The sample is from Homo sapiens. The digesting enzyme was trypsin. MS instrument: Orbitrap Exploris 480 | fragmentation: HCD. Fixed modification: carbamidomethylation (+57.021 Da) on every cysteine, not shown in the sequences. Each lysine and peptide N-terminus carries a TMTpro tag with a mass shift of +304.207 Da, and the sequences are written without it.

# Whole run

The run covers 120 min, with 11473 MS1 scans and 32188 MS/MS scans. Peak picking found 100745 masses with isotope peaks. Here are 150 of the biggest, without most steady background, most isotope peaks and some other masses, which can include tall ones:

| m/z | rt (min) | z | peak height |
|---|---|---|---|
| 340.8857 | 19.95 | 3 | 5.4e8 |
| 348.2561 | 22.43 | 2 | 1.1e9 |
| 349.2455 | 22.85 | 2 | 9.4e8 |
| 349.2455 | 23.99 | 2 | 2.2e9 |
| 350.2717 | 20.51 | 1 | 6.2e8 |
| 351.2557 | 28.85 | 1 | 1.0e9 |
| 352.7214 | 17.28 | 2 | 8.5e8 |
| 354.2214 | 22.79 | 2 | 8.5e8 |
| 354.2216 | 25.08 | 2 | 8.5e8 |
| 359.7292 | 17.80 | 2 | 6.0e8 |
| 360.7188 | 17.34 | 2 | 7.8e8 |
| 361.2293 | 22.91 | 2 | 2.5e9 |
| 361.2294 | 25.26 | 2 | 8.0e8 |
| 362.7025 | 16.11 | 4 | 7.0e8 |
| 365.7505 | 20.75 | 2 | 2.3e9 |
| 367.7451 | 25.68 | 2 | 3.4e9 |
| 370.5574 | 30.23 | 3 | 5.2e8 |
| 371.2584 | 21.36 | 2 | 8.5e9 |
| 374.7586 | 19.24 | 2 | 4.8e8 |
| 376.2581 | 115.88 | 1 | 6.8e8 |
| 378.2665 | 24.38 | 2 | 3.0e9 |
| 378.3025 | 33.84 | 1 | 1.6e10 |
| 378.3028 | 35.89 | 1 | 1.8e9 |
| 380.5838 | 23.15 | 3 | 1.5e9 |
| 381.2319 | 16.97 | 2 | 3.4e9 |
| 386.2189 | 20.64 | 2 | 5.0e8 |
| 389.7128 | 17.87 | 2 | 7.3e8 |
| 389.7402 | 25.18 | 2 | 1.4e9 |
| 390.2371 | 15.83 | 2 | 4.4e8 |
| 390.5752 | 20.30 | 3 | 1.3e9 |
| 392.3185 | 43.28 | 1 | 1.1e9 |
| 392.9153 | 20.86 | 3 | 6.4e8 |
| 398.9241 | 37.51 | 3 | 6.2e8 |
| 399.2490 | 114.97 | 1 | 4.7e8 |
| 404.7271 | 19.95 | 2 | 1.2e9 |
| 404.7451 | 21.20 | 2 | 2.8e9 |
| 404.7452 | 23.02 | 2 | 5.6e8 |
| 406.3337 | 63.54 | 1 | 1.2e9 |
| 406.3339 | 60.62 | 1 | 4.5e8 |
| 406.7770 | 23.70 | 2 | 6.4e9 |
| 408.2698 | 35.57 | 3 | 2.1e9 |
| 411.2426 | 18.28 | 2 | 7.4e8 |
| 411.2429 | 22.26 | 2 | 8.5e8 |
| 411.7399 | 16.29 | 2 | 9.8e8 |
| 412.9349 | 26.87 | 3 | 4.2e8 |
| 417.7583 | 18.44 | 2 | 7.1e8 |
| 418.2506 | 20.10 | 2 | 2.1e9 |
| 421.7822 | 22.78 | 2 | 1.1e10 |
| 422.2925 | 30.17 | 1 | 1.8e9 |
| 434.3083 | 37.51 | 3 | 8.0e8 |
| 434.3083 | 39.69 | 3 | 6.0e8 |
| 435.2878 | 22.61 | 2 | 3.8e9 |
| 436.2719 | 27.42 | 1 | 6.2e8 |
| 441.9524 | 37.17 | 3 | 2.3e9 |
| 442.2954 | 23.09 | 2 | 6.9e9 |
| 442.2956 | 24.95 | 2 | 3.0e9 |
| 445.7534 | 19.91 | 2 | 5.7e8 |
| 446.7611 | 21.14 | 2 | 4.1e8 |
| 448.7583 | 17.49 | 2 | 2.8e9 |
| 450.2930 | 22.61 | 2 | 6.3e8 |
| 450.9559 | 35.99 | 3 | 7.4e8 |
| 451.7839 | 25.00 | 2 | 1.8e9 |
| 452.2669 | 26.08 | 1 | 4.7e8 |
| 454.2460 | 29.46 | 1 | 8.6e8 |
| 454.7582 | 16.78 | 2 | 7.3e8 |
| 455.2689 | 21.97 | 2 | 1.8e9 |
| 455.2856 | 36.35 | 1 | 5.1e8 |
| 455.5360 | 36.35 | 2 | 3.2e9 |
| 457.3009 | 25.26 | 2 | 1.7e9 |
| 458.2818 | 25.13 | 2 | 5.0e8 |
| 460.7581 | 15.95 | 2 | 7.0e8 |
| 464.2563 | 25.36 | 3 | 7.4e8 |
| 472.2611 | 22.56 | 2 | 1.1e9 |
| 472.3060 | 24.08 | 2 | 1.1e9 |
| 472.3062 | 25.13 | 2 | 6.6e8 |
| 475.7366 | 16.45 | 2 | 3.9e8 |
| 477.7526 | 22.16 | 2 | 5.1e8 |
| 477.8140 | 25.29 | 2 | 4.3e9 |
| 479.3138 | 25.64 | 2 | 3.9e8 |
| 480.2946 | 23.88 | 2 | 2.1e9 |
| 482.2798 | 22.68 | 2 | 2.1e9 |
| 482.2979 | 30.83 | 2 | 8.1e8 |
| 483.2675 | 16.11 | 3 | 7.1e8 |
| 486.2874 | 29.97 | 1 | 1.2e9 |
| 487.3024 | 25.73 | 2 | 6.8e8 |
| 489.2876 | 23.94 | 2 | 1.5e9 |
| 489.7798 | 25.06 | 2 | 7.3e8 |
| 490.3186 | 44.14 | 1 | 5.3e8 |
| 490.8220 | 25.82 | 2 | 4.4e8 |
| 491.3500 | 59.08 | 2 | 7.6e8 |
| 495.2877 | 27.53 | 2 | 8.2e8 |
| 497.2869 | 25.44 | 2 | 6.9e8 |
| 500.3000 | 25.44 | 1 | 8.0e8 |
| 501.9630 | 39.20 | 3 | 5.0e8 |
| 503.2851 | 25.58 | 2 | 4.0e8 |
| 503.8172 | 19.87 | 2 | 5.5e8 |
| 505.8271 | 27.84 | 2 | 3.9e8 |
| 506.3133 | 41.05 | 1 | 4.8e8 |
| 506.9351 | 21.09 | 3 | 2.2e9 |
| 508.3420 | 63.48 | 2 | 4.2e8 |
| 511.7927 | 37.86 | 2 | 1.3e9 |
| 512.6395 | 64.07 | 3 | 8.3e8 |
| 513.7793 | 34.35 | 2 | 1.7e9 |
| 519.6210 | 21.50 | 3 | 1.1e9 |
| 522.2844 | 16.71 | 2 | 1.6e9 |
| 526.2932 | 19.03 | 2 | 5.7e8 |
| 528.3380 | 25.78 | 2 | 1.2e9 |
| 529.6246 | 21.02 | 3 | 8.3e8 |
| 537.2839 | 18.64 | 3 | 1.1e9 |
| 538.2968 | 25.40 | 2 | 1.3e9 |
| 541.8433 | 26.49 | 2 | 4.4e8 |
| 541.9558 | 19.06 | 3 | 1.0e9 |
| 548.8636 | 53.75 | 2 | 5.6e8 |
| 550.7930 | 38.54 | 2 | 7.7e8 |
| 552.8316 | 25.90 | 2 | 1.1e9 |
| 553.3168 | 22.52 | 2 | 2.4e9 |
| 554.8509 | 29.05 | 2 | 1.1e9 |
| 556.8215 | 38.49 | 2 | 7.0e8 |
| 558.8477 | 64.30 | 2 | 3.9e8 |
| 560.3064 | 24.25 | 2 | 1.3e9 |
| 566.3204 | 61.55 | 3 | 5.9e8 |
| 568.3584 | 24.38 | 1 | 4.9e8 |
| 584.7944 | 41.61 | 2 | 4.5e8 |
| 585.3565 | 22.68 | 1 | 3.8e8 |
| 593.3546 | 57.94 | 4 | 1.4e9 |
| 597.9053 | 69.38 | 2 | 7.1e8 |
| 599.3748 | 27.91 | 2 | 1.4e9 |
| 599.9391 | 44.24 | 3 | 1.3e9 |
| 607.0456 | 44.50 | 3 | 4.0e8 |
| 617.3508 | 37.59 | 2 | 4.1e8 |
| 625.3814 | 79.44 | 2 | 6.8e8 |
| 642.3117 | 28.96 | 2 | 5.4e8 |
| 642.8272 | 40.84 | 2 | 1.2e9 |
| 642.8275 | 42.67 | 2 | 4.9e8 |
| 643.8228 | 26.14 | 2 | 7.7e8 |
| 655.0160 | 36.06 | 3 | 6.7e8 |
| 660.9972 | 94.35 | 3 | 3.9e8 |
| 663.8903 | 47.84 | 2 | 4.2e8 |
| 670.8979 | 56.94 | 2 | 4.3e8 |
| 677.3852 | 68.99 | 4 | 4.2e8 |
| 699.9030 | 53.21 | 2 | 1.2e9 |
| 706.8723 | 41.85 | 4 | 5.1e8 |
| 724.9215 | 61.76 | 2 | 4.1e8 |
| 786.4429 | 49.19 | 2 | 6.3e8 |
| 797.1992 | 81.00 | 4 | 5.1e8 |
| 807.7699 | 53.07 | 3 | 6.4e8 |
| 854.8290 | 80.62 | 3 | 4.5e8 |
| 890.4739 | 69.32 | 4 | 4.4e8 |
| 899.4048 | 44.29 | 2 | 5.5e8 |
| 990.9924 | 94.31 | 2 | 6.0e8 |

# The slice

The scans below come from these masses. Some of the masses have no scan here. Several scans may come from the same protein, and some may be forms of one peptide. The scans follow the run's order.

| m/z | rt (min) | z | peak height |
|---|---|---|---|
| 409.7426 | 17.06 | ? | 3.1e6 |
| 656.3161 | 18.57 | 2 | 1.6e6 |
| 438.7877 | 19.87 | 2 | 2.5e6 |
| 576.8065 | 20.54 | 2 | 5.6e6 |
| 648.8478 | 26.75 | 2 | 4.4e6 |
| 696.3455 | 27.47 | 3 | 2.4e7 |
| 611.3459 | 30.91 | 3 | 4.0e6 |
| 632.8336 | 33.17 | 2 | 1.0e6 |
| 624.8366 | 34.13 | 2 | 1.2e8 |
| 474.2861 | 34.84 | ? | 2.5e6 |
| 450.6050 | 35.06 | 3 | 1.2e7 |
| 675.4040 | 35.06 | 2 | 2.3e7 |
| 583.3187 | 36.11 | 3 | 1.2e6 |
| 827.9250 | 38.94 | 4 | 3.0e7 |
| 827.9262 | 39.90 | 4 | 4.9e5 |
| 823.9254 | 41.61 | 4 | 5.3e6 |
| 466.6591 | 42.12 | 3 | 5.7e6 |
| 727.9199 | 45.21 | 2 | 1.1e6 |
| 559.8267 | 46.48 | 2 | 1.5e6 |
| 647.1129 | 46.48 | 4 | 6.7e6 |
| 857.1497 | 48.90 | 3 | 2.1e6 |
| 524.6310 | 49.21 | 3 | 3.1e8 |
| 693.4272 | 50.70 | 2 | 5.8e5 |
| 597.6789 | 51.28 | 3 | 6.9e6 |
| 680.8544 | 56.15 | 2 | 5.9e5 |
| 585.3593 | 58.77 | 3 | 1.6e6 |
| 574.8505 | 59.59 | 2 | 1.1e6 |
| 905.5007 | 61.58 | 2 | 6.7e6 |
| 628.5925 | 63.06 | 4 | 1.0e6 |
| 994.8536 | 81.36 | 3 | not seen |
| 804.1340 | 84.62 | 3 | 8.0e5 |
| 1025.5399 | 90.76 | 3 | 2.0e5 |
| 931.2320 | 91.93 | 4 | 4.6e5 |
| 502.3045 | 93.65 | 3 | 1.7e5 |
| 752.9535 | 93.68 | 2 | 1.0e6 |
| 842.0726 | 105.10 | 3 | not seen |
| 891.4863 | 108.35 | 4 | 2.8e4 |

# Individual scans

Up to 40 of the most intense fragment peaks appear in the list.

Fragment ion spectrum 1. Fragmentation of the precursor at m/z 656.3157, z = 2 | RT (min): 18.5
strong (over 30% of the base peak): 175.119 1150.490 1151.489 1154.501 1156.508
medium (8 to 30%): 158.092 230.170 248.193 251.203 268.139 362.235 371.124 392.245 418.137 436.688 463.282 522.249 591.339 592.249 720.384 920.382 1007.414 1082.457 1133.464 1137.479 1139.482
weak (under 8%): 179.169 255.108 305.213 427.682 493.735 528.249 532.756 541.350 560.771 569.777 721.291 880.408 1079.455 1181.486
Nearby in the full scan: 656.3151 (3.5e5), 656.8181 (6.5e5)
Assigned peaks:
175.12 → y1 +R
592.25 → y4 +CQE
721.29 → y5 +E
920.38 → y7 +AQ
392.25 → b1 +S
463.28 → b2 +A
591.34 → b3 +Q
720.38 → b4 +E
880.41 → b5 +C
158.09 → y1-NH3
418.14 → int QEC
305.21 → intact tag
Shortlist:
1. SAQECQER (confidence 0.99)
Source protein: Coagulation factor XI (F11, P03951)

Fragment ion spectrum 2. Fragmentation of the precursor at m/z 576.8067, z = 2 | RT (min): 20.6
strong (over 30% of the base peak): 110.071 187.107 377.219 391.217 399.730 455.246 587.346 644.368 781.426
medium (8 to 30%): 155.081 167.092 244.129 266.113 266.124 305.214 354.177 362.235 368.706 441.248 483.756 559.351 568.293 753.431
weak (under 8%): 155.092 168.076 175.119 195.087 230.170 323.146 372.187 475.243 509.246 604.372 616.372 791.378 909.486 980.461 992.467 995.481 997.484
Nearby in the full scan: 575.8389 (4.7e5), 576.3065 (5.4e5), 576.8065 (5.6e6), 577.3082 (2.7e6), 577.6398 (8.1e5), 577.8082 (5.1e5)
Assigned peaks:
187.11 → y2 +PA
244.13 → y3 +G
372.19 → y4 +Q
509.25 → y5 +H
791.38 → y8 +PQG
362.24 → b1 +G
587.35 → b3 +PQ
644.37 → b4 +G
781.43 → b5 +H
391.22 → b5²⁺
909.49 → b6 +Q
455.25 → b6²⁺
483.76 → b7²⁺ +G
354.18 → y4-H2O
475.24 → b7-NH3²⁺
559.35 → a3
616.37 → a4
753.43 → a5
568.29 → p-NH3²⁺
155.08 → int GP
167.09 → int GH-CO
195.09 → int GH
266.12 → int HQ
323.15 → int QGH
110.07 → immonium H
305.21 → intact tag
Shortlist:
1. GPQGHQGPA (confidence 0.99)
Source protein: Collagen alpha-2(I) chain (COL1A2, P08123)

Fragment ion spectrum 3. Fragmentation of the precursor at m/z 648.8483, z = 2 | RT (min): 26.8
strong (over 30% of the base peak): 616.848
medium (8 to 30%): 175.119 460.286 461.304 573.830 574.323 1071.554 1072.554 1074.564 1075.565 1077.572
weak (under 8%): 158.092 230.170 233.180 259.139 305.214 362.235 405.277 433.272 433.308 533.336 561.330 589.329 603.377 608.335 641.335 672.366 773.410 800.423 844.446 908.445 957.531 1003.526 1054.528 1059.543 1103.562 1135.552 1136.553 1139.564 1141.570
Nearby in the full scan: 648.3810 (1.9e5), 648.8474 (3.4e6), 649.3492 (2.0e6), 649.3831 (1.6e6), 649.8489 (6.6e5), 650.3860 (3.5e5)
Assigned peaks:
175.12 → y1 +R
460.29 → y4 +ALT
589.33 → y5 +E
433.27 → b1 +Q
561.33 → b2 +Q
908.45 → b5 +M[Oxidation]EA
158.09 → y1-NH3
259.14 → y2-NH3
672.37 → y6-CH4SO
800.42 → y7-CH4SO
773.41 → b4-CH4SO
844.45 → b5-CH4SO
957.53 → b6-CH4SO
1003.53 → b6-H2O
405.28 → a1
533.34 → a2
616.85 → p-CH4SO²⁺
305.21 → intact tag
Shortlist:
1. QQM[Oxidation]EALTR (confidence 0.90)
Source protein: C-type lectin domain family 11 member A (CLEC11A, Q9Y240)

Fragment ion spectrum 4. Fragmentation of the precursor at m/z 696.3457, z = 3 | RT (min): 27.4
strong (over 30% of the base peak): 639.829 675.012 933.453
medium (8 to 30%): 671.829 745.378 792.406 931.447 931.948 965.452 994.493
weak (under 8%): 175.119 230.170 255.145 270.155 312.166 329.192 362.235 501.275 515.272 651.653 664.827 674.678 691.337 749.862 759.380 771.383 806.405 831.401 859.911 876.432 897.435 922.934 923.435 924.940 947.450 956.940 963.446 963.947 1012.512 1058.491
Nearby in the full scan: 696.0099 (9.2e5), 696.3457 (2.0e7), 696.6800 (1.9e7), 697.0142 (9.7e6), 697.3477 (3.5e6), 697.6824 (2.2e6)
Assigned peaks:
175.12 → y1 +R
329.19 → y3 +GP
759.38 → y7
1058.49 → y10 +P[Oxidation]GE
671.83 → y13²⁺ +AGR
362.24 → b1 +G
745.38 → b5
515.27 → b8²⁺ +AGR
664.83 → b11²⁺ +P[Oxidation]GE
749.86 → b13²⁺ +P[Oxidation]G
806.41 → b14²⁺ +L
255.15 → y2-NH3
312.17 → y3-NH3
994.49 → y10-CH4SO
639.83 → y13-CH4SO²⁺
1012.51 → b8-NH3
675.01 → p-CH4SO³⁺
Shortlist:
1. GPNGDAGRP[Oxidation]GEP[Oxidation]GLM[Oxidation]GPR (confidence 0.40)
Source protein: Collagen alpha-2(I) chain (COL1A2, P08123), if the peptide is right

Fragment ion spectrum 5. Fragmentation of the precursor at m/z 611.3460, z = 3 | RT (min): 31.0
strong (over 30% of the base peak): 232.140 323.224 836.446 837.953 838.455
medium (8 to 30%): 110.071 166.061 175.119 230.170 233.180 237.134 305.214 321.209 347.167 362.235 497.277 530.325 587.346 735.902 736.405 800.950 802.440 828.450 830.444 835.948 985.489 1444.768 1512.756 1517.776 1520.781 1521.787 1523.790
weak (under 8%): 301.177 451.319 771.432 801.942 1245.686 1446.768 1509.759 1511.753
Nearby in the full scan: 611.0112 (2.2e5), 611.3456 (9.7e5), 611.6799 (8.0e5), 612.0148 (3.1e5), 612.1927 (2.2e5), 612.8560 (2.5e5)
Assigned peaks:
175.12 → y1 +R
232.14 → y2 +G
347.17 → y3 +D
1245.69 → y10
735.90 → y13²⁺ +PAG
362.24 → b1 +G
530.33 → b3 +PA
587.35 → b4 +G
771.43 → b6 +PS
828.45 → b7 +G
800.95 → b12²⁺
305.21 → intact tag
736.41 → y13²⁺ M+1
Shortlist:
1. GPAGPSGPAGKDGR (confidence 0.99)
Source protein: Collagen alpha-2(I) chain (COL1A2, P08123)

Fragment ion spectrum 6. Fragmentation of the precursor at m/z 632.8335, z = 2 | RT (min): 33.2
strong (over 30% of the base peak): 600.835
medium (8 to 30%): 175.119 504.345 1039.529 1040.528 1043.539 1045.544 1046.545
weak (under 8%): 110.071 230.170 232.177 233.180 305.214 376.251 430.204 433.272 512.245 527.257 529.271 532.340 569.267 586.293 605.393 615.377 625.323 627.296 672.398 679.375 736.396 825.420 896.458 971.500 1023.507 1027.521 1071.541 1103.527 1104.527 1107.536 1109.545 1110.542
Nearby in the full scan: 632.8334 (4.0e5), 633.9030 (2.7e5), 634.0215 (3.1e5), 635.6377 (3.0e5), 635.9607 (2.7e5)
Assigned peaks:
175.12 → y1 +R
529.27 → y5
586.29 → y6 +G
376.25 → b1 +A
433.27 → b2 +G
532.34 → b3 +V
679.38 → b4 +M[Oxidation]
736.40 → b5 +G
512.25 → y5-NH3
569.27 → y6-NH3
825.42 → y9-CH4SO
615.38 → b4-CH4SO
672.40 → b5-CH4SO
504.35 → a3
600.84 → p-CH4SO²⁺
305.21 → intact tag
Shortlist:
1. AGVM[Oxidation]GPP[Oxidation]GSR (confidence 0.70)
Source protein: Collagen alpha-2(I) chain (COL1A2, P08123), if the peptide is right

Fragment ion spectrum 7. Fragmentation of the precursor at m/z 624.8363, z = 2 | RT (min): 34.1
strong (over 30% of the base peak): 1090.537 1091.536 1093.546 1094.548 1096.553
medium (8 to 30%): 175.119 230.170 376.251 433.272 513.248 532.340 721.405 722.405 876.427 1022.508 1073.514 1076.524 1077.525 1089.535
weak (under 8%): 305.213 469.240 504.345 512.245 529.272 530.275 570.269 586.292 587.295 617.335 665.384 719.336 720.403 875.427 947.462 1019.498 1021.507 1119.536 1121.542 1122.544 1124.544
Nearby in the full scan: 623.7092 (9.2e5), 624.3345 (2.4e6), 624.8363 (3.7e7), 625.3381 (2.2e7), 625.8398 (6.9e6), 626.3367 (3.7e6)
Assigned peaks:
175.12 → y1 +R
529.27 → y5
586.29 → y6 +G
376.25 → b1 +A
433.27 → b2 +G
532.34 → b3 +V
720.40 → b5 +MG
512.25 → y5-NH3
504.35 → a3
305.21 → intact tag
Shortlist:
1. AGVMGPP[Oxidation]GSR (confidence 0.35)
Source protein: Collagen alpha-2(I) chain (COL1A2, P08123), if the peptide is right

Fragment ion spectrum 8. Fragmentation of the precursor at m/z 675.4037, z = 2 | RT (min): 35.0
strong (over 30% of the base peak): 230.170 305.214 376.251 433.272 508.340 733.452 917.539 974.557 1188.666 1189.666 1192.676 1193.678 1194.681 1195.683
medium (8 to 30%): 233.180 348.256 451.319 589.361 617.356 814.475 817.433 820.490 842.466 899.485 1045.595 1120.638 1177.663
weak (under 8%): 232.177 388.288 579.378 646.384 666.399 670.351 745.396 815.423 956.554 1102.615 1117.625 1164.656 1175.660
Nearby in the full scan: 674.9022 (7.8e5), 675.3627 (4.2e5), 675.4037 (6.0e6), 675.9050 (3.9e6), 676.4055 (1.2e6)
Assigned peaks:
451.32 → y1 +K
508.34 → y2 +G
579.38 → y3 +A
733.45 → y5 +GP
820.49 → y6 +S
917.54 → y7 +P
974.56 → y8 +G
376.25 → b1 +A
433.27 → b2 +G
617.36 → b4 +PS
842.47 → b7 +GPA
899.49 → b8 +G
956.55 → y8-H2O
348.26 → a1
589.36 → a4
814.48 → a7
666.40 → p-H2O²⁺
305.21 → intact tag
Shortlist:
1. AGPSGPAGK (confidence 0.98)
Source protein: Collagen alpha-2(I) chain (COL1A2, P08123)

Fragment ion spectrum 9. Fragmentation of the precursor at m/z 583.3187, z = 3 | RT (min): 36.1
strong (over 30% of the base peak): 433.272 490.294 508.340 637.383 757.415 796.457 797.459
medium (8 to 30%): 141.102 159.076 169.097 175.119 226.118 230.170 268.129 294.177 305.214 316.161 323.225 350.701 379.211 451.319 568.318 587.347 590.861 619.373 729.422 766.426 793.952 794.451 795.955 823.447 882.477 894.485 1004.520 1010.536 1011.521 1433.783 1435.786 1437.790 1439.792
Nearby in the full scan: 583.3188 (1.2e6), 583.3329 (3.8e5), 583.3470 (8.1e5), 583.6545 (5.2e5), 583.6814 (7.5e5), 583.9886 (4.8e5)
Assigned peaks:
451.32 → y1 +K
508.34 → y2 +G
637.38 → y3 +E
766.43 → y4 +E
823.45 → y5 +G
433.27 → b1 +Q
490.29 → b2 +G
587.35 → b3 +P
619.37 → y3-H2O
305.21 → intact tag
Shortlist:
1. QGPPGPSGEEGK (confidence 0.99)
Source protein: Collagen alpha-2(I) chain (COL1A2, P08123)

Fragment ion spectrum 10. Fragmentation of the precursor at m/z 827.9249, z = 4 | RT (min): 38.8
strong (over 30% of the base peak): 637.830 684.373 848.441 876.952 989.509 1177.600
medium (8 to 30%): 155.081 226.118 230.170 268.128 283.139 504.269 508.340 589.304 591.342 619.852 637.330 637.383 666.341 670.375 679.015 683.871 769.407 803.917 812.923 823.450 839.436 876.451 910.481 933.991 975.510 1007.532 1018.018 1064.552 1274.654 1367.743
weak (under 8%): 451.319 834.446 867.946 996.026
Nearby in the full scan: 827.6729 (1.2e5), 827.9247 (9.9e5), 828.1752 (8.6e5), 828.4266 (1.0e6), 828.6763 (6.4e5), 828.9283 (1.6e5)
Compared with scan 9, the neutral mass is about 1560.74 Da heavier. Shared peaks include that scan's y1, y2, y3 and y5.
Assigned peaks:
451.32 → y1 +K
508.34 → y2 +G
637.38 → y3 +E
823.45 → y5 +GE
910.48 → y6 +S
1007.53 → y7 +P
504.27 → y7²⁺
1064.55 → y8 +G
1177.60 → y9 +P[Oxidation]
589.30 → y9²⁺
1274.65 → y10 +P
637.83 → y10²⁺
666.34 → y11²⁺ +G
591.34 → b6²⁺
619.85 → b7²⁺ +G
1367.74 → b8 +E
684.37 → b8²⁺
769.41 → b10²⁺ +P[Oxidation]G
812.92 → b11²⁺ +S
848.44 → b12²⁺ +A
876.95 → b13²⁺ +G
989.51 → b15²⁺ +PQ
1018.02 → b16²⁺ +G
803.92 → b11-H2O²⁺
839.44 → b12-H2O²⁺
867.95 → b13-H2O²⁺
155.08 → int GP
226.12 → int PQ
268.13 → int GPP[Oxidation]
283.14 → int GPQ
Shortlist:
1. GESGNKGEP[Oxidation]GSAGPQGPP[Oxidation]GPSGEEGK (confidence 0.75)
Source protein: Collagen alpha-2(I) chain (COL1A2, P08123), if the peptide is right

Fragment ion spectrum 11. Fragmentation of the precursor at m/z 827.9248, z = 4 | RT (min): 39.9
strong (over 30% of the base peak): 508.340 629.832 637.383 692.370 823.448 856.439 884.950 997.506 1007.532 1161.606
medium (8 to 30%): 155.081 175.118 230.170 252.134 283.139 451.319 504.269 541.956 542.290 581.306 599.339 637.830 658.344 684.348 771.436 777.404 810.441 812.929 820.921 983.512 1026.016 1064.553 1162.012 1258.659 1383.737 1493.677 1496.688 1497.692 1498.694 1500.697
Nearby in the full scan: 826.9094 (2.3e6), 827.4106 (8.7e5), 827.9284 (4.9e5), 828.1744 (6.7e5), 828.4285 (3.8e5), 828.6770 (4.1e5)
Assigned peaks: none
Shortlist: no confident match

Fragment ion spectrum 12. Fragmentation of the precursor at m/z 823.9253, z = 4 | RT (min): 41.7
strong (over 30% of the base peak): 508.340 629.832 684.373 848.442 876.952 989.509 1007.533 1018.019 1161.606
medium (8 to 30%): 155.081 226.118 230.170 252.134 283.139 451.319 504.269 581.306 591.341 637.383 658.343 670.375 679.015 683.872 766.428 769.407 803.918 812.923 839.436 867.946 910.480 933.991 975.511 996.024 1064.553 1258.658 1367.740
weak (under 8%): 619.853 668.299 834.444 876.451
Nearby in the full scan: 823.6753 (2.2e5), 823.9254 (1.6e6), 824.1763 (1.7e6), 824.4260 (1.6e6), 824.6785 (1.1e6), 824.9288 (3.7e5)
Relative to scan 9, this peptide measures about 1544.74 Da heavier. The peaks in common include that scan's y1, y2, y3 and y4.
Assigned peaks:
451.32 → y1 +K
508.34 → y2 +G
637.38 → y3 +E
766.43 → y4 +E
910.48 → y6 +SG
1007.53 → y7 +P
504.27 → y7²⁺
1064.55 → y8 +G
1161.61 → y9 +P
581.31 → y9²⁺
1258.66 → y10 +P
629.83 → y10²⁺
658.34 → y11²⁺ +G
591.34 → b6²⁺
619.85 → b7²⁺ +G
1367.74 → b8 +E
684.37 → b8²⁺
769.41 → b10²⁺ +P[Oxidation]G
812.92 → b11²⁺ +S
848.44 → b12²⁺ +A
876.95 → b13²⁺ +G
989.51 → b15²⁺ +PQ
1018.02 → b16²⁺ +G
803.92 → b11-H2O²⁺
839.44 → b12-H2O²⁺
867.95 → b13-H2O²⁺
155.08 → int GP
226.12 → int PQ
252.13 → int GPP
283.14 → int GPQ
Shortlist:
1. GESGNKGEP[Oxidation]GSAGPQGPPGPSGEEGK (confidence 0.75)
Source protein: Collagen alpha-2(I) chain (COL1A2, P08123), if the peptide is right

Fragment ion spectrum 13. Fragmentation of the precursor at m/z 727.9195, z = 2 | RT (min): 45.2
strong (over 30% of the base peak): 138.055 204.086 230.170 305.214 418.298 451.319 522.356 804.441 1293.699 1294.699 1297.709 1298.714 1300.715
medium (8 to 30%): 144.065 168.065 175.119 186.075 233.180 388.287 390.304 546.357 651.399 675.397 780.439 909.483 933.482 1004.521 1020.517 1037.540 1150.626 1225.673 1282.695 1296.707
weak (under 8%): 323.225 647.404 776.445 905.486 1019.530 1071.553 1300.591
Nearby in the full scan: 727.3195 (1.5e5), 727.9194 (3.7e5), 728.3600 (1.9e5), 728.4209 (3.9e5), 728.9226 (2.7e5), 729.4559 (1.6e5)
Assigned peaks:
451.32 → y1 +K
522.36 → y2 +A
651.40 → y3 +E
780.44 → y4 +E
909.48 → y5 +E
1037.54 → y6 +Q
418.30 → b1 +L
546.36 → b2 +Q
675.40 → b3 +E
804.44 → b4 +E
933.48 → b5 +E
1004.52 → b6 +A
1019.53 → y6-H2O
1020.52 → y6-NH3
390.30 → a1
647.40 → a3
776.45 → a4
905.49 → a5
305.21 → intact tag
Shortlist:
1. LQEEEAK (confidence 0.99)
Source protein: Filamin A-interacting protein 1-like (FILIP1L, Q4L180)

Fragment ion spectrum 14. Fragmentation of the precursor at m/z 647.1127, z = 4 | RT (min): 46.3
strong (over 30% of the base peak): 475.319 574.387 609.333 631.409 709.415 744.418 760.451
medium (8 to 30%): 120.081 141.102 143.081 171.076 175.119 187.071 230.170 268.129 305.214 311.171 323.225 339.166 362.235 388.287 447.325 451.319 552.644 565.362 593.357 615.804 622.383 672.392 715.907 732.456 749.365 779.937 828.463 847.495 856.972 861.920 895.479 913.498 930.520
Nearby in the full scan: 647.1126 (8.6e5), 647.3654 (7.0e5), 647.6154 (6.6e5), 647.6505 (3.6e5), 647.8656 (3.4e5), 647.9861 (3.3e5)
Assigned peaks: none
Shortlist: unassigned

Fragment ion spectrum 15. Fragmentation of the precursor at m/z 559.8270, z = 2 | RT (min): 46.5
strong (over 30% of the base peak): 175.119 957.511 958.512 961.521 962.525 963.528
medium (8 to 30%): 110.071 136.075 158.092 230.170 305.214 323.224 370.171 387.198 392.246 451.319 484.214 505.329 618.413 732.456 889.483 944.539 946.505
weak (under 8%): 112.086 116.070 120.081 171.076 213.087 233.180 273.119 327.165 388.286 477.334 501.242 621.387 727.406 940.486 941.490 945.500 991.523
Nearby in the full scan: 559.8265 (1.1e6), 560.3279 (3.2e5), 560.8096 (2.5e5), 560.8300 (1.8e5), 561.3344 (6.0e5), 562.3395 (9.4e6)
Assigned peaks:
175.12 → y1 +R
387.20 → y3 +PD
501.24 → y4 +N
727.41 → y6 +LI
392.25 → b1 +S
505.33 → b2 +L
618.41 → b3 +I
732.46 → b4 +N
944.54 → b6 +PD
158.09 → y1-NH3
273.12 → y2-NH3
370.17 → y3-NH3
484.21 → y4-NH3
477.33 → a2
112.09 → immonium R-NH3
305.21 → intact tag
Shortlist:
1. SLINPDR (confidence 0.99)
Source protein: ATP-binding cassette sub-family E member 1 (ABCE1, P61221)

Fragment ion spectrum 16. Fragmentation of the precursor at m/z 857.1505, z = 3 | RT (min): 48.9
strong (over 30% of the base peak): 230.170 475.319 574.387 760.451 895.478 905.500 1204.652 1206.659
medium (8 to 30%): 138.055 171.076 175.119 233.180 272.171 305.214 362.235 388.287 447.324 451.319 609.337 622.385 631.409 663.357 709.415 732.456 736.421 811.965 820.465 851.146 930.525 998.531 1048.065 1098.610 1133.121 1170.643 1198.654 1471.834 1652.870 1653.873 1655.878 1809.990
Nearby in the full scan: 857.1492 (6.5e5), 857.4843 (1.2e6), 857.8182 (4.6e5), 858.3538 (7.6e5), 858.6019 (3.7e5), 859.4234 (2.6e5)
Assigned peaks:
451.32 → y1 +K
622.39 → y3 +GN
709.42 → y4 +S
895.48 → y6 +GE
1471.83 → y9 +GSK
736.42 → y9²⁺
820.47 → y11²⁺ +PA
1809.99 → y13 +P[Oxidation]G
905.50 → y13²⁺
998.53 → y15²⁺ +GE
1048.07 → y16²⁺ +V
362.24 → b1 +G
475.32 → b2 +L
574.39 → b3 +V
631.41 → b4 +G
760.45 → b5 +E
930.53 → b7 +P[Oxidation]G
1098.61 → b9 +PA
447.32 → a2
732.46 → a5
851.15 → p-H2O³⁺
171.08 → int P[Oxidation]G
305.21 → intact tag
Shortlist:
1. GLVGEP[Oxidation]GPAGSKGESGNK (confidence 0.75)
Source protein: Collagen alpha-2(I) chain (COL1A2, P08123), if the peptide is right

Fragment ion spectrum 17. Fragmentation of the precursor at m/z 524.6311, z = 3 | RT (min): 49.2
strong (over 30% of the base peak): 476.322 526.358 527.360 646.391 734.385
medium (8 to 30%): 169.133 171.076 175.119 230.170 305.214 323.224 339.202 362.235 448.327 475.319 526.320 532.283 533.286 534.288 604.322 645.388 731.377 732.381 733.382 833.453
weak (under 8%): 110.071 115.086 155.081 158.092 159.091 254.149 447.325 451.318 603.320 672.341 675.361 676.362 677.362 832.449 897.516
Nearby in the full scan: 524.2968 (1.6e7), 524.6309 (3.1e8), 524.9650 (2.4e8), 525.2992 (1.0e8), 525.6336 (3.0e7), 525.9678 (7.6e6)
Assigned peaks:
175.12 → y1 +R
532.28 → y6
603.32 → y7 +A
731.38 → y9 +GA
362.24 → b1 +G
475.32 → b2 +I
645.39 → b4 +P[Oxidation]G
158.09 → y1-NH3
447.33 → a2
254.15 → int GPV
305.21 → intact tag
Shortlist:
1. GIP[Oxidation]GPVGAAGATGAR (confidence 0.75)
Source protein: Collagen alpha-2(I) chain (COL1A2, P08123), if the peptide is right

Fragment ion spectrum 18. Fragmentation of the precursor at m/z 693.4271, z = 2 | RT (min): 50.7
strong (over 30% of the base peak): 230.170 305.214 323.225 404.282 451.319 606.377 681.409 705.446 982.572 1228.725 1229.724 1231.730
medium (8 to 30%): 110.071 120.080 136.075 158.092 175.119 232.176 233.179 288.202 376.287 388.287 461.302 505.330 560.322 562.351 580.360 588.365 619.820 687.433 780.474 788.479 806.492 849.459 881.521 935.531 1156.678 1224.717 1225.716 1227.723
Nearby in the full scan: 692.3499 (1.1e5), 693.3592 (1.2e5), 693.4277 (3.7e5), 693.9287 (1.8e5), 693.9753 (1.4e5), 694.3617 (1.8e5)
Assigned peaks:
451.32 → y1 +K
580.36 → y2 +E
681.41 → y3 +T
780.47 → y4 +V
881.52 → y5 +T
982.57 → y6 +T
404.28 → b1 +V
505.33 → b2 +T
606.38 → b3 +T
705.45 → b4 +V
806.49 → b5 +T
935.53 → b6 +E
562.35 → y2-H2O
588.37 → b3-H2O
687.43 → b4-H2O
788.48 → b5-H2O
376.29 → a1
305.21 → intact tag
Shortlist:
1. VTTVTEK (confidence 0.99)
Source protein: Filamin A-interacting protein 1-like (FILIP1L, Q4L180)

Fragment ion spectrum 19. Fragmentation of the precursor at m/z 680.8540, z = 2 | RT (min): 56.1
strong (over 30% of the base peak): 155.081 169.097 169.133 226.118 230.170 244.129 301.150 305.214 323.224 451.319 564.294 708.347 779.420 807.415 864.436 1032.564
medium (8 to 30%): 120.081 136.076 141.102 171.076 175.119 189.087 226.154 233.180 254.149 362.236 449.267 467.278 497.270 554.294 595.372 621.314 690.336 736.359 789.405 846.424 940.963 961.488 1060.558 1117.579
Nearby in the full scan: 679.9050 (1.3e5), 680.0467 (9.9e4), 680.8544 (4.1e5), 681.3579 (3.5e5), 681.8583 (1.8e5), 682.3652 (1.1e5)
Assigned peaks:
244.13 → y3 +PAG
301.15 → y4 +G
497.27 → y6 +PV
554.29 → y7 +G
362.24 → b1 +G
449.27 → b2 +S
564.29 → b3 +D
621.31 → b4 +G
708.35 → b5 +S
807.42 → b6 +V
864.44 → b7 +G
961.49 → b8 +P
1060.56 → b9 +V
1117.58 → b10 +G
226.12 → y3-H2O
690.34 → b5-H2O
789.41 → b6-H2O
846.42 → b7-H2O
779.42 → a6
1032.56 → a9
141.10 → int PA-CO
155.08 → int GP
169.10 → int PA
254.15 → int VGP
305.21 → intact tag
Shortlist:
1. GSDGSVGPVGPAG (confidence 0.99)
Source protein: Collagen alpha-2(I) chain (COL1A2, P08123)

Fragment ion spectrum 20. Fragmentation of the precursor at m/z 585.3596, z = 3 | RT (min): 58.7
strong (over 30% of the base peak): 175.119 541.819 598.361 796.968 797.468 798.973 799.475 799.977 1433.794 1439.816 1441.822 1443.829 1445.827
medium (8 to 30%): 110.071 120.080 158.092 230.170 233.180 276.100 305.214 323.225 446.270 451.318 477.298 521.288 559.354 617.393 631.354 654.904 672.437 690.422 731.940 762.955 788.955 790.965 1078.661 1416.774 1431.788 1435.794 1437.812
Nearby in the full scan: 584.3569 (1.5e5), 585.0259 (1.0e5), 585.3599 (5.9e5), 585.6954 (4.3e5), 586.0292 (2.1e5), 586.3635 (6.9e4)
Assigned peaks:
175.12 → y1 +R
446.27 → y4 +ATV
559.35 → y5 +I
672.44 → y6 +L
617.39 → y8²⁺ +KE
521.29 → b2 +TD
477.30 → b3²⁺ +K
541.82 → b4²⁺ +E
598.36 → b5²⁺ +L
654.90 → b6²⁺ +I
690.42 → b7²⁺ +A
158.09 → y1-NH3
731.94 → b8-H2O²⁺
305.21 → intact tag
Shortlist:
1. TDKELIATVR (confidence 0.99)
Source protein: Flotillin-2 (FLOT2, Q14254)

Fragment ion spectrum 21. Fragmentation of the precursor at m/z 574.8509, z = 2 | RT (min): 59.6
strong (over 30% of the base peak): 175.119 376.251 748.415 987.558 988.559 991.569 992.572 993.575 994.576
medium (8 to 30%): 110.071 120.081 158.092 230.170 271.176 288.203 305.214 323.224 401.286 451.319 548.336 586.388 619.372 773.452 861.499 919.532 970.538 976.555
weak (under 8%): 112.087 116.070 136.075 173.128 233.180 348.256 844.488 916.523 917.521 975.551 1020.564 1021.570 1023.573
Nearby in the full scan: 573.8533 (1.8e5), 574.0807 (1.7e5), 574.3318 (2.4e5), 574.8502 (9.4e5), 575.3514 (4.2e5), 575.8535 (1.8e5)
Assigned peaks:
175.12 → y1 +R
288.20 → y2 +L
401.29 → y3 +L
773.45 → y7
376.25 → b1 +A
548.34 → b3 +TA
619.37 → b4 +A
748.42 → b5 +E
861.50 → b6 +L
158.09 → y1-NH3
271.18 → y2-NH3
348.26 → a1
112.09 → immonium R-NH3
305.21 → intact tag
Shortlist:
1. ATAAELLR (confidence 0.99)
Source protein: Retinol dehydrogenase 14 (RDH14, Q9HBH5)

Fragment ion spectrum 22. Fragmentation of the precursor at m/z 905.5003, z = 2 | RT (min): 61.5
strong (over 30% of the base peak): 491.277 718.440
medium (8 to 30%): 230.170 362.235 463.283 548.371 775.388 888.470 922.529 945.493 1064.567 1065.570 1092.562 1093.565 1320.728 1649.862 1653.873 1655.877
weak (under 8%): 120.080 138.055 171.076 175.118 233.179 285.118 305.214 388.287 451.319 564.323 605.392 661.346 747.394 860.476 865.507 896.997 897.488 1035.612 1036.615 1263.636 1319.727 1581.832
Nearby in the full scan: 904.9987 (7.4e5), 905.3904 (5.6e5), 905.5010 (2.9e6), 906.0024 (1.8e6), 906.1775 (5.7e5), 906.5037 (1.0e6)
Assigned peaks:
451.32 → y1 +K
548.37 → y2 +P
605.39 → y3 +G
718.44 → y4 +P[Oxidation]
865.51 → y5 +F
922.53 → y6 +G
1035.61 → y7 +I
1319.73 → y10 +P[Oxidation]GN
362.24 → b1 +G
491.28 → b2 +E
661.35 → b4 +P[Oxidation]G
775.39 → b5 +N
888.47 → b6 +I
945.49 → b7 +G
1092.56 → b8 +F
463.28 → a2
747.39 → a5
860.48 → a6
1064.57 → a8
171.08 → int P[Oxidation]G
285.12 → int P[Oxidation]GN
120.08 → immonium F
305.21 → intact tag
1036.62 → y7 M+1
1065.57 → a8 M+1
1093.57 → b8 M+1
Shortlist:
1. GEP[Oxidation]GNIGFP[Oxidation]GPK (confidence 0.75)
Source protein: Collagen alpha-2(I) chain (COL1A2, P08123), if the peptide is right

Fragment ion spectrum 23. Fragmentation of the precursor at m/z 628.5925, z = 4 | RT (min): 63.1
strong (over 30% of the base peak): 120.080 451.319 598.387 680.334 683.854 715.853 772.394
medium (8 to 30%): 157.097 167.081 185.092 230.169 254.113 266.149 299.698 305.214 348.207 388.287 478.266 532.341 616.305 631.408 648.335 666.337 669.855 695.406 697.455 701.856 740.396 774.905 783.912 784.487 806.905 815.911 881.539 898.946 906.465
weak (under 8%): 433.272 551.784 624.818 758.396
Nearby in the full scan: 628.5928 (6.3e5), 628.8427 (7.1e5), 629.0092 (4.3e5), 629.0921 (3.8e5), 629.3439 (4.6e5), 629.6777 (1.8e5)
Assigned peaks:
451.32 → y1 +K
598.39 → y2 +F
299.70 → y2²⁺
697.46 → y3 +V
784.49 → y4 +S
881.54 → y5 +P
478.27 → b5²⁺
551.78 → b6²⁺ +M[Oxidation]
616.31 → b7²⁺ +E
680.33 → b8²⁺ +Q
715.85 → b9²⁺ +A
772.39 → b10²⁺ +L
815.91 → b11²⁺ +S
806.91 → b11-H2O²⁺
898.95 → b13-H2O²⁺
157.10 → int SP-CO
167.08 → int SP-H2O
185.09 → int SP
120.08 → immonium F
305.21 → intact tag
Shortlist:
1. HRLEDM[Oxidation]EQALSPSVFK (confidence 0.99)
Source protein: Plasma protease C1 inhibitor (SERPING1, P05155)

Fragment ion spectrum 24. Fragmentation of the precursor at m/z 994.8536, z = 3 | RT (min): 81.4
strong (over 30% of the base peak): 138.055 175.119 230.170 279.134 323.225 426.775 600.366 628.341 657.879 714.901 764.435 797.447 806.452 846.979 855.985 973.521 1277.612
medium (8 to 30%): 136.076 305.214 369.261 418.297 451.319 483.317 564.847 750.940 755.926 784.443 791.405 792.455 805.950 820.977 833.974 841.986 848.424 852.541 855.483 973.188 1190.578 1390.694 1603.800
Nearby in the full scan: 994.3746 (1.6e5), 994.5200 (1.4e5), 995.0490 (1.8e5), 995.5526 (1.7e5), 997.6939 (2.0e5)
Assigned peaks:
175.12 → y1 +R
628.34 → y6
791.41 → y7 +Y
369.26 → b1²⁺ +K
852.54 → b2 +D
426.78 → b2²⁺
483.32 → b3²⁺ +L
564.85 → b4²⁺ +Y
600.37 → b5²⁺ +A
657.88 → b6²⁺ +N[Deamidated]
714.90 → b7²⁺ +N
764.44 → b8²⁺ +V
820.98 → b9²⁺ +L
1190.58 → y12-CH4SO
1277.61 → y13-CH4SO
1390.69 → y14-CH4SO
1603.80 → y16-CH4SO
755.93 → b8-NH3²⁺
855.48 → b10-H2O²⁺
855.99 → b10-NH3²⁺
973.19 → p-CH4SO³⁺
136.08 → immonium Y
305.21 → intact tag
973.52 → p-CH4SO³⁺ M+1
Shortlist:
1. KDLYAN[Deamidated]NVLSGGTTM[Oxidation]YPGIADR with an M+1 precursor (confidence 0.80)
Source protein: Actin, alpha cardiac muscle 1 (ACTC1, P68032) (or a close relative), if the peptide is right

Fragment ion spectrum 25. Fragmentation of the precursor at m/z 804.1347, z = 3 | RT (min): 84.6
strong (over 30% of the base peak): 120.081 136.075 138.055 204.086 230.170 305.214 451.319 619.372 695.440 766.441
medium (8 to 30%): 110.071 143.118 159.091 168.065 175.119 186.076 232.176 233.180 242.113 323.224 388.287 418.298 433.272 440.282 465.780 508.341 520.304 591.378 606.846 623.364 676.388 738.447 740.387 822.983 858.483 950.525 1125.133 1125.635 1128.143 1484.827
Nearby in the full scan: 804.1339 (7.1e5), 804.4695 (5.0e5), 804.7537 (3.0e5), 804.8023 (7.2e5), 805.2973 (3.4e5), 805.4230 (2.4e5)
Assigned peaks:
451.32 → y1 +K
695.44 → y3 +PF
822.98 → y9²⁺
433.27 → b1 +Q
520.30 → b2 +S
619.37 → b3 +V
766.44 → b4 +F
858.48 → b10²⁺
591.38 → a3
738.45 → a4
950.53 → int PFESGK
120.08 → immonium F
305.21 → intact tag
Shortlist:
1. QSVFPFESGKPFK (confidence 0.99)
Source protein: Galectin-3 (LGALS3, P17931)

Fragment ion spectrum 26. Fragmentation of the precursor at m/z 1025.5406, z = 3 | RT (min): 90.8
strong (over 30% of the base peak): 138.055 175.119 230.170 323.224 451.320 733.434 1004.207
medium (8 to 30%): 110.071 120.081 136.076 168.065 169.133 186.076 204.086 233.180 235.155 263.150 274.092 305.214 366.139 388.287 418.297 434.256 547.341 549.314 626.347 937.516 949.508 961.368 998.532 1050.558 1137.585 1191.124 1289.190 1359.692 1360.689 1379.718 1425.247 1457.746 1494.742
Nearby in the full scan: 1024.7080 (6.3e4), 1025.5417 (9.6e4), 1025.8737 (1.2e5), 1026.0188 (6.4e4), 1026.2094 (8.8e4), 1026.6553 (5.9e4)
Assigned peaks:
175.12 → y1 +R
549.31 → y4 +FVQ
733.43 → y6 +AI
949.51 → y8 +TD
1050.56 → y9 +T
1137.59 → y10 +S
1379.72 → y12 +EI
1494.74 → y13 +D
1191.12 → y18²⁺
434.26 → b1 +E
547.34 → b2 +L
1004.21 → p-CH4SO³⁺
120.08 → immonium F
305.21 → intact tag
Shortlist:
1. ELM[Oxidation]GPWNKDEISTTDAIFVQR (confidence 0.99)
Source protein: Plasminogen activator inhibitor 1 (SERPINE1, P05121)

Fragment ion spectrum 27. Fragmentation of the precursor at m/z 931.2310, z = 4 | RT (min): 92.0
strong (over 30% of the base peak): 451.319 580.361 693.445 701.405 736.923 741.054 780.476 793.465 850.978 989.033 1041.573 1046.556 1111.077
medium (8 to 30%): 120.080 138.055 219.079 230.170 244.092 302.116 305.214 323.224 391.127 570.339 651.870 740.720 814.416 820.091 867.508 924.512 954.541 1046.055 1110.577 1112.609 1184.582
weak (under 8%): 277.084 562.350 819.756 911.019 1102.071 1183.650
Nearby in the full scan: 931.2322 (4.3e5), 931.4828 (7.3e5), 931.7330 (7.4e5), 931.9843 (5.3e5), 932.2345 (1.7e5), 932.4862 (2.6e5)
Assigned peaks:
451.32 → y1 +K
580.36 → y2 +E
693.45 → y3 +L
780.48 → y4 +S
867.51 → y5 +S
954.54 → y6 +S
1041.57 → y7 +S
1112.61 → y8 +A
1183.65 → y9 +A
570.34 → b4²⁺
651.87 → b5²⁺ +Y
701.41 → b6²⁺ +V
736.92 → b7²⁺ +A
793.47 → b8²⁺ +L
850.98 → b9²⁺ +D
924.51 → b10²⁺ +F
989.03 → b11²⁺ +E
1046.06 → b12²⁺ +N
1110.58 → b13²⁺ +E
562.35 → y2-H2O
1102.07 → b13-NH3²⁺
219.08 → int M[Oxidation]A
244.09 → int EN
277.08 → int EM[Oxidation]
391.13 → int NEM[Oxidation]
120.08 → immonium F
305.21 → intact tag
1046.56 → b12²⁺ M+1
1111.08 → b13²⁺ M+1
Shortlist:
1. EKLCYVALDFENEM[Oxidation]ATAASSSSLEK (confidence 0.98)
Source protein: Actin, alpha cardiac muscle 1 (ACTC1, P68032) (or a close relative)

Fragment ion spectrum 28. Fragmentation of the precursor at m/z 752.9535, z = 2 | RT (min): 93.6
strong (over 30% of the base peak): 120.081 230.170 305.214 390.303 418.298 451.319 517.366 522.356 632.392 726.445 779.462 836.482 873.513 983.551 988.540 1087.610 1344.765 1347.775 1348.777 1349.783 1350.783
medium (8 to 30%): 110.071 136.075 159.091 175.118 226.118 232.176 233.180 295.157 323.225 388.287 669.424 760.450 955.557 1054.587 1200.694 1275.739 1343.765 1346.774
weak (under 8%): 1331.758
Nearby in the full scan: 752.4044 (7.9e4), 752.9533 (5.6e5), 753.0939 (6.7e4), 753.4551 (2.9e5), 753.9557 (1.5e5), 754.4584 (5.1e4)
Assigned peaks:
451.32 → y1 +K
522.36 → y2 +A
669.42 → y3 +F
726.45 → y4 +G
873.51 → y5 +F
988.54 → y6 +D
1087.61 → y7 +V
418.30 → b1 +L
517.37 → b2 +V
632.39 → b3 +D
779.46 → b4 +F
836.48 → b5 +G
983.55 → b6 +F
1054.59 → b7 +A
390.30 → a1
955.56 → a6
120.08 → immonium F
305.21 → intact tag
Shortlist:
1. LVDFGFAK (confidence 0.99)
Source protein: cGMP-dependent protein kinase 1 (PRKG1, Q13976) (or a close relative)

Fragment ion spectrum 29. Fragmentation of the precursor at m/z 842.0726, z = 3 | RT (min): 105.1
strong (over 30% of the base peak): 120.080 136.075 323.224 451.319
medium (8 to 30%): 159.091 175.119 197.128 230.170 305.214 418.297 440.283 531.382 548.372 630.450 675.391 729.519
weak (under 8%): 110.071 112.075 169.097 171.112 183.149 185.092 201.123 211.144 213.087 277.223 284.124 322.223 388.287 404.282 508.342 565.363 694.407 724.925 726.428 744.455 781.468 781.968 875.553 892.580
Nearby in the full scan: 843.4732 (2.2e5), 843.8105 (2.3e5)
Assigned peaks: none
Shortlist: no reliable match

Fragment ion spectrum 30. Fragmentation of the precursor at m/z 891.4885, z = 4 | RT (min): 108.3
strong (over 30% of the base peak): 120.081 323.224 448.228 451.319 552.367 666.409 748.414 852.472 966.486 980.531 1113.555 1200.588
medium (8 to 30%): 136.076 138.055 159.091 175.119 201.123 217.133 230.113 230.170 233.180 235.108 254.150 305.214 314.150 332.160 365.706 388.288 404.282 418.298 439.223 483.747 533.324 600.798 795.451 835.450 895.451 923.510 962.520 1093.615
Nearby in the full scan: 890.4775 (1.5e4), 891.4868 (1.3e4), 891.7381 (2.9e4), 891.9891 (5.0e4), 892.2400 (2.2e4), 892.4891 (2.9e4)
Assigned peaks:
451.32 → y1 +K
552.37 → y2 +T
666.41 → y3 +N
795.45 → y4 +E
852.47 → y5 +G
923.51 → y6 +A
980.53 → y7 +G
1093.62 → y8 +L
404.28 → b1 +V
533.32 → b2 +E
748.41 → b4 +TN
895.45 → b5 +M[Oxidation]
966.49 → b6 +A
1113.56 → b7 +F
1200.59 → b8 +S
835.45 → y5-NH3
962.52 → y7-H2O
201.12 → int SI
230.11 → int TQ
235.11 → int FS
314.15 → int FSP-H2O
332.16 → int FSP
120.08 → immonium F
305.21 → intact tag
Shortlist:
1. VETNM[Oxidation]AFSPFSIASLLTQVLLGAGENTK (confidence 0.99)
Source protein: Plasma protease C1 inhibitor (SERPING1, P05155)

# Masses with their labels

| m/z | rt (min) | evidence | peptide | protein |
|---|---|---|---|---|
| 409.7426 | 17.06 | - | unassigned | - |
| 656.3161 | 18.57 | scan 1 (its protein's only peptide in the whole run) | SAQECQER | F11 (rests on one peptide) |
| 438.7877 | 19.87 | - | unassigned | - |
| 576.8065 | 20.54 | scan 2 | GPQGHQGPA | COL1A2 |
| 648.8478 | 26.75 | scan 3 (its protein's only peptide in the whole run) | QQM[Oxidation]EALTR | CLEC11A (rests on one peptide) |
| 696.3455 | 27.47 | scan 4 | GPNGDAGRP[Oxidation]GEP[Oxidation]GLM[Oxidation]GPR (only a guess) | COL1A2, if the peptide is right |
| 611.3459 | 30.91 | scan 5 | GPAGPSGPAGKDGR | COL1A2 |
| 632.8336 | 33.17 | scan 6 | AGVM[Oxidation]GPP[Oxidation]GSR (uncertain) | COL1A2, if the peptide is right |
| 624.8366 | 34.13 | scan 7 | AGVMGPP[Oxidation]GSR (only a guess) | COL1A2, if the peptide is right |
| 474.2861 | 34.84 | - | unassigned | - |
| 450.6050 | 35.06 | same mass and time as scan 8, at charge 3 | AGPSGPAGK | COL1A2 |
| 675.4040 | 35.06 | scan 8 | AGPSGPAGK | COL1A2 |
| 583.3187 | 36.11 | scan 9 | QGPPGPSGEEGK | COL1A2 |
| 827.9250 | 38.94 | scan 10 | GESGNKGEP[Oxidation]GSAGPQGPP[Oxidation]GPSGEEGK (uncertain) | COL1A2, if the peptide is right |
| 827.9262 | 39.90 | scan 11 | unassigned | - |
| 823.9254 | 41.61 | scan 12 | GESGNKGEP[Oxidation]GSAGPQGPPGPSGEEGK (uncertain) | COL1A2, if the peptide is right |
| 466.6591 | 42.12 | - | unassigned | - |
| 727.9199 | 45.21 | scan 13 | LQEEEAK | FILIP1L |
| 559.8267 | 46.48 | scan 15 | SLINPDR | ABCE1 |
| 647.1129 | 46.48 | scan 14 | unassigned | - |
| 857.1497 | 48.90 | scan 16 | GLVGEP[Oxidation]GPAGSKGESGNK (uncertain) | COL1A2, if the peptide is right |
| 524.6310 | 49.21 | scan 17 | GIP[Oxidation]GPVGAAGATGAR (uncertain) | COL1A2, if the peptide is right |
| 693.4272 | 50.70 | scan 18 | VTTVTEK | FILIP1L |
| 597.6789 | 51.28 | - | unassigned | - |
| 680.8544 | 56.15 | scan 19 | GSDGSVGPVGPAG | COL1A2 |
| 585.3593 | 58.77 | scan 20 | TDKELIATVR | FLOT2 |
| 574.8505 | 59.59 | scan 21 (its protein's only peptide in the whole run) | ATAAELLR | RDH14 (rests on one peptide) |
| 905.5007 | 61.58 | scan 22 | GEP[Oxidation]GNIGFP[Oxidation]GPK (uncertain) | COL1A2, if the peptide is right |
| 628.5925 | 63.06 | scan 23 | HRLEDM[Oxidation]EQALSPSVFK | SERPING1 |
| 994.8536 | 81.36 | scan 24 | KDLYAN[Deamidated]NVLSGGTTM[Oxidation]YPGIADR with an M+1 precursor (uncertain) | ACTC1 (or a close relative), if the peptide is right |
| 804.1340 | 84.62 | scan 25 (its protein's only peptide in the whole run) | QSVFPFESGKPFK | LGALS3 (rests on one peptide) |
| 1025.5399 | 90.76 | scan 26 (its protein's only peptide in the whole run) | ELM[Oxidation]GPWNKDEISTTDAIFVQR | SERPINE1 (rests on one peptide) |
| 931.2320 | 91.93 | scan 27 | EKLCYVALDFENEM[Oxidation]ATAASSSSLEK | ACTC1 (or a close relative) |
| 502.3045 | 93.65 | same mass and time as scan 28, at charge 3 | LVDFGFAK | PRKG1 (or a close relative) |
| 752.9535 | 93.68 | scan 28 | LVDFGFAK | PRKG1 (or a close relative) |
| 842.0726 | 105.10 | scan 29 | unassigned | - |
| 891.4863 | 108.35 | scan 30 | VETNM[Oxidation]AFSPFSIASLLTQVLLGAGENTK | SERPING1 |

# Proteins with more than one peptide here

- Scans 2, 5, 8, 9 and 19: 5 peptides of Collagen alpha-2(I) chain (COL1A2, P08123). These scans cover residues 235-247, 369-380, 1054-1067 and 1081-1089 of its 1366 residues. Scans 4, 6, 7, 10, 12, 16, 17 and 22 may belong here too.
- Scans 13 and 18: 2 peptides of Filamin A-interacting protein 1-like (FILIP1L, Q4L180). These scans cover residues 532-538 and 705-711 of its 1135 residues.
- Scans 23 and 30: 2 peptides of Plasma protease C1 inhibitor (SERPING1, P05155). These scans cover residues 163-190 and 365-380 of its 500 residues.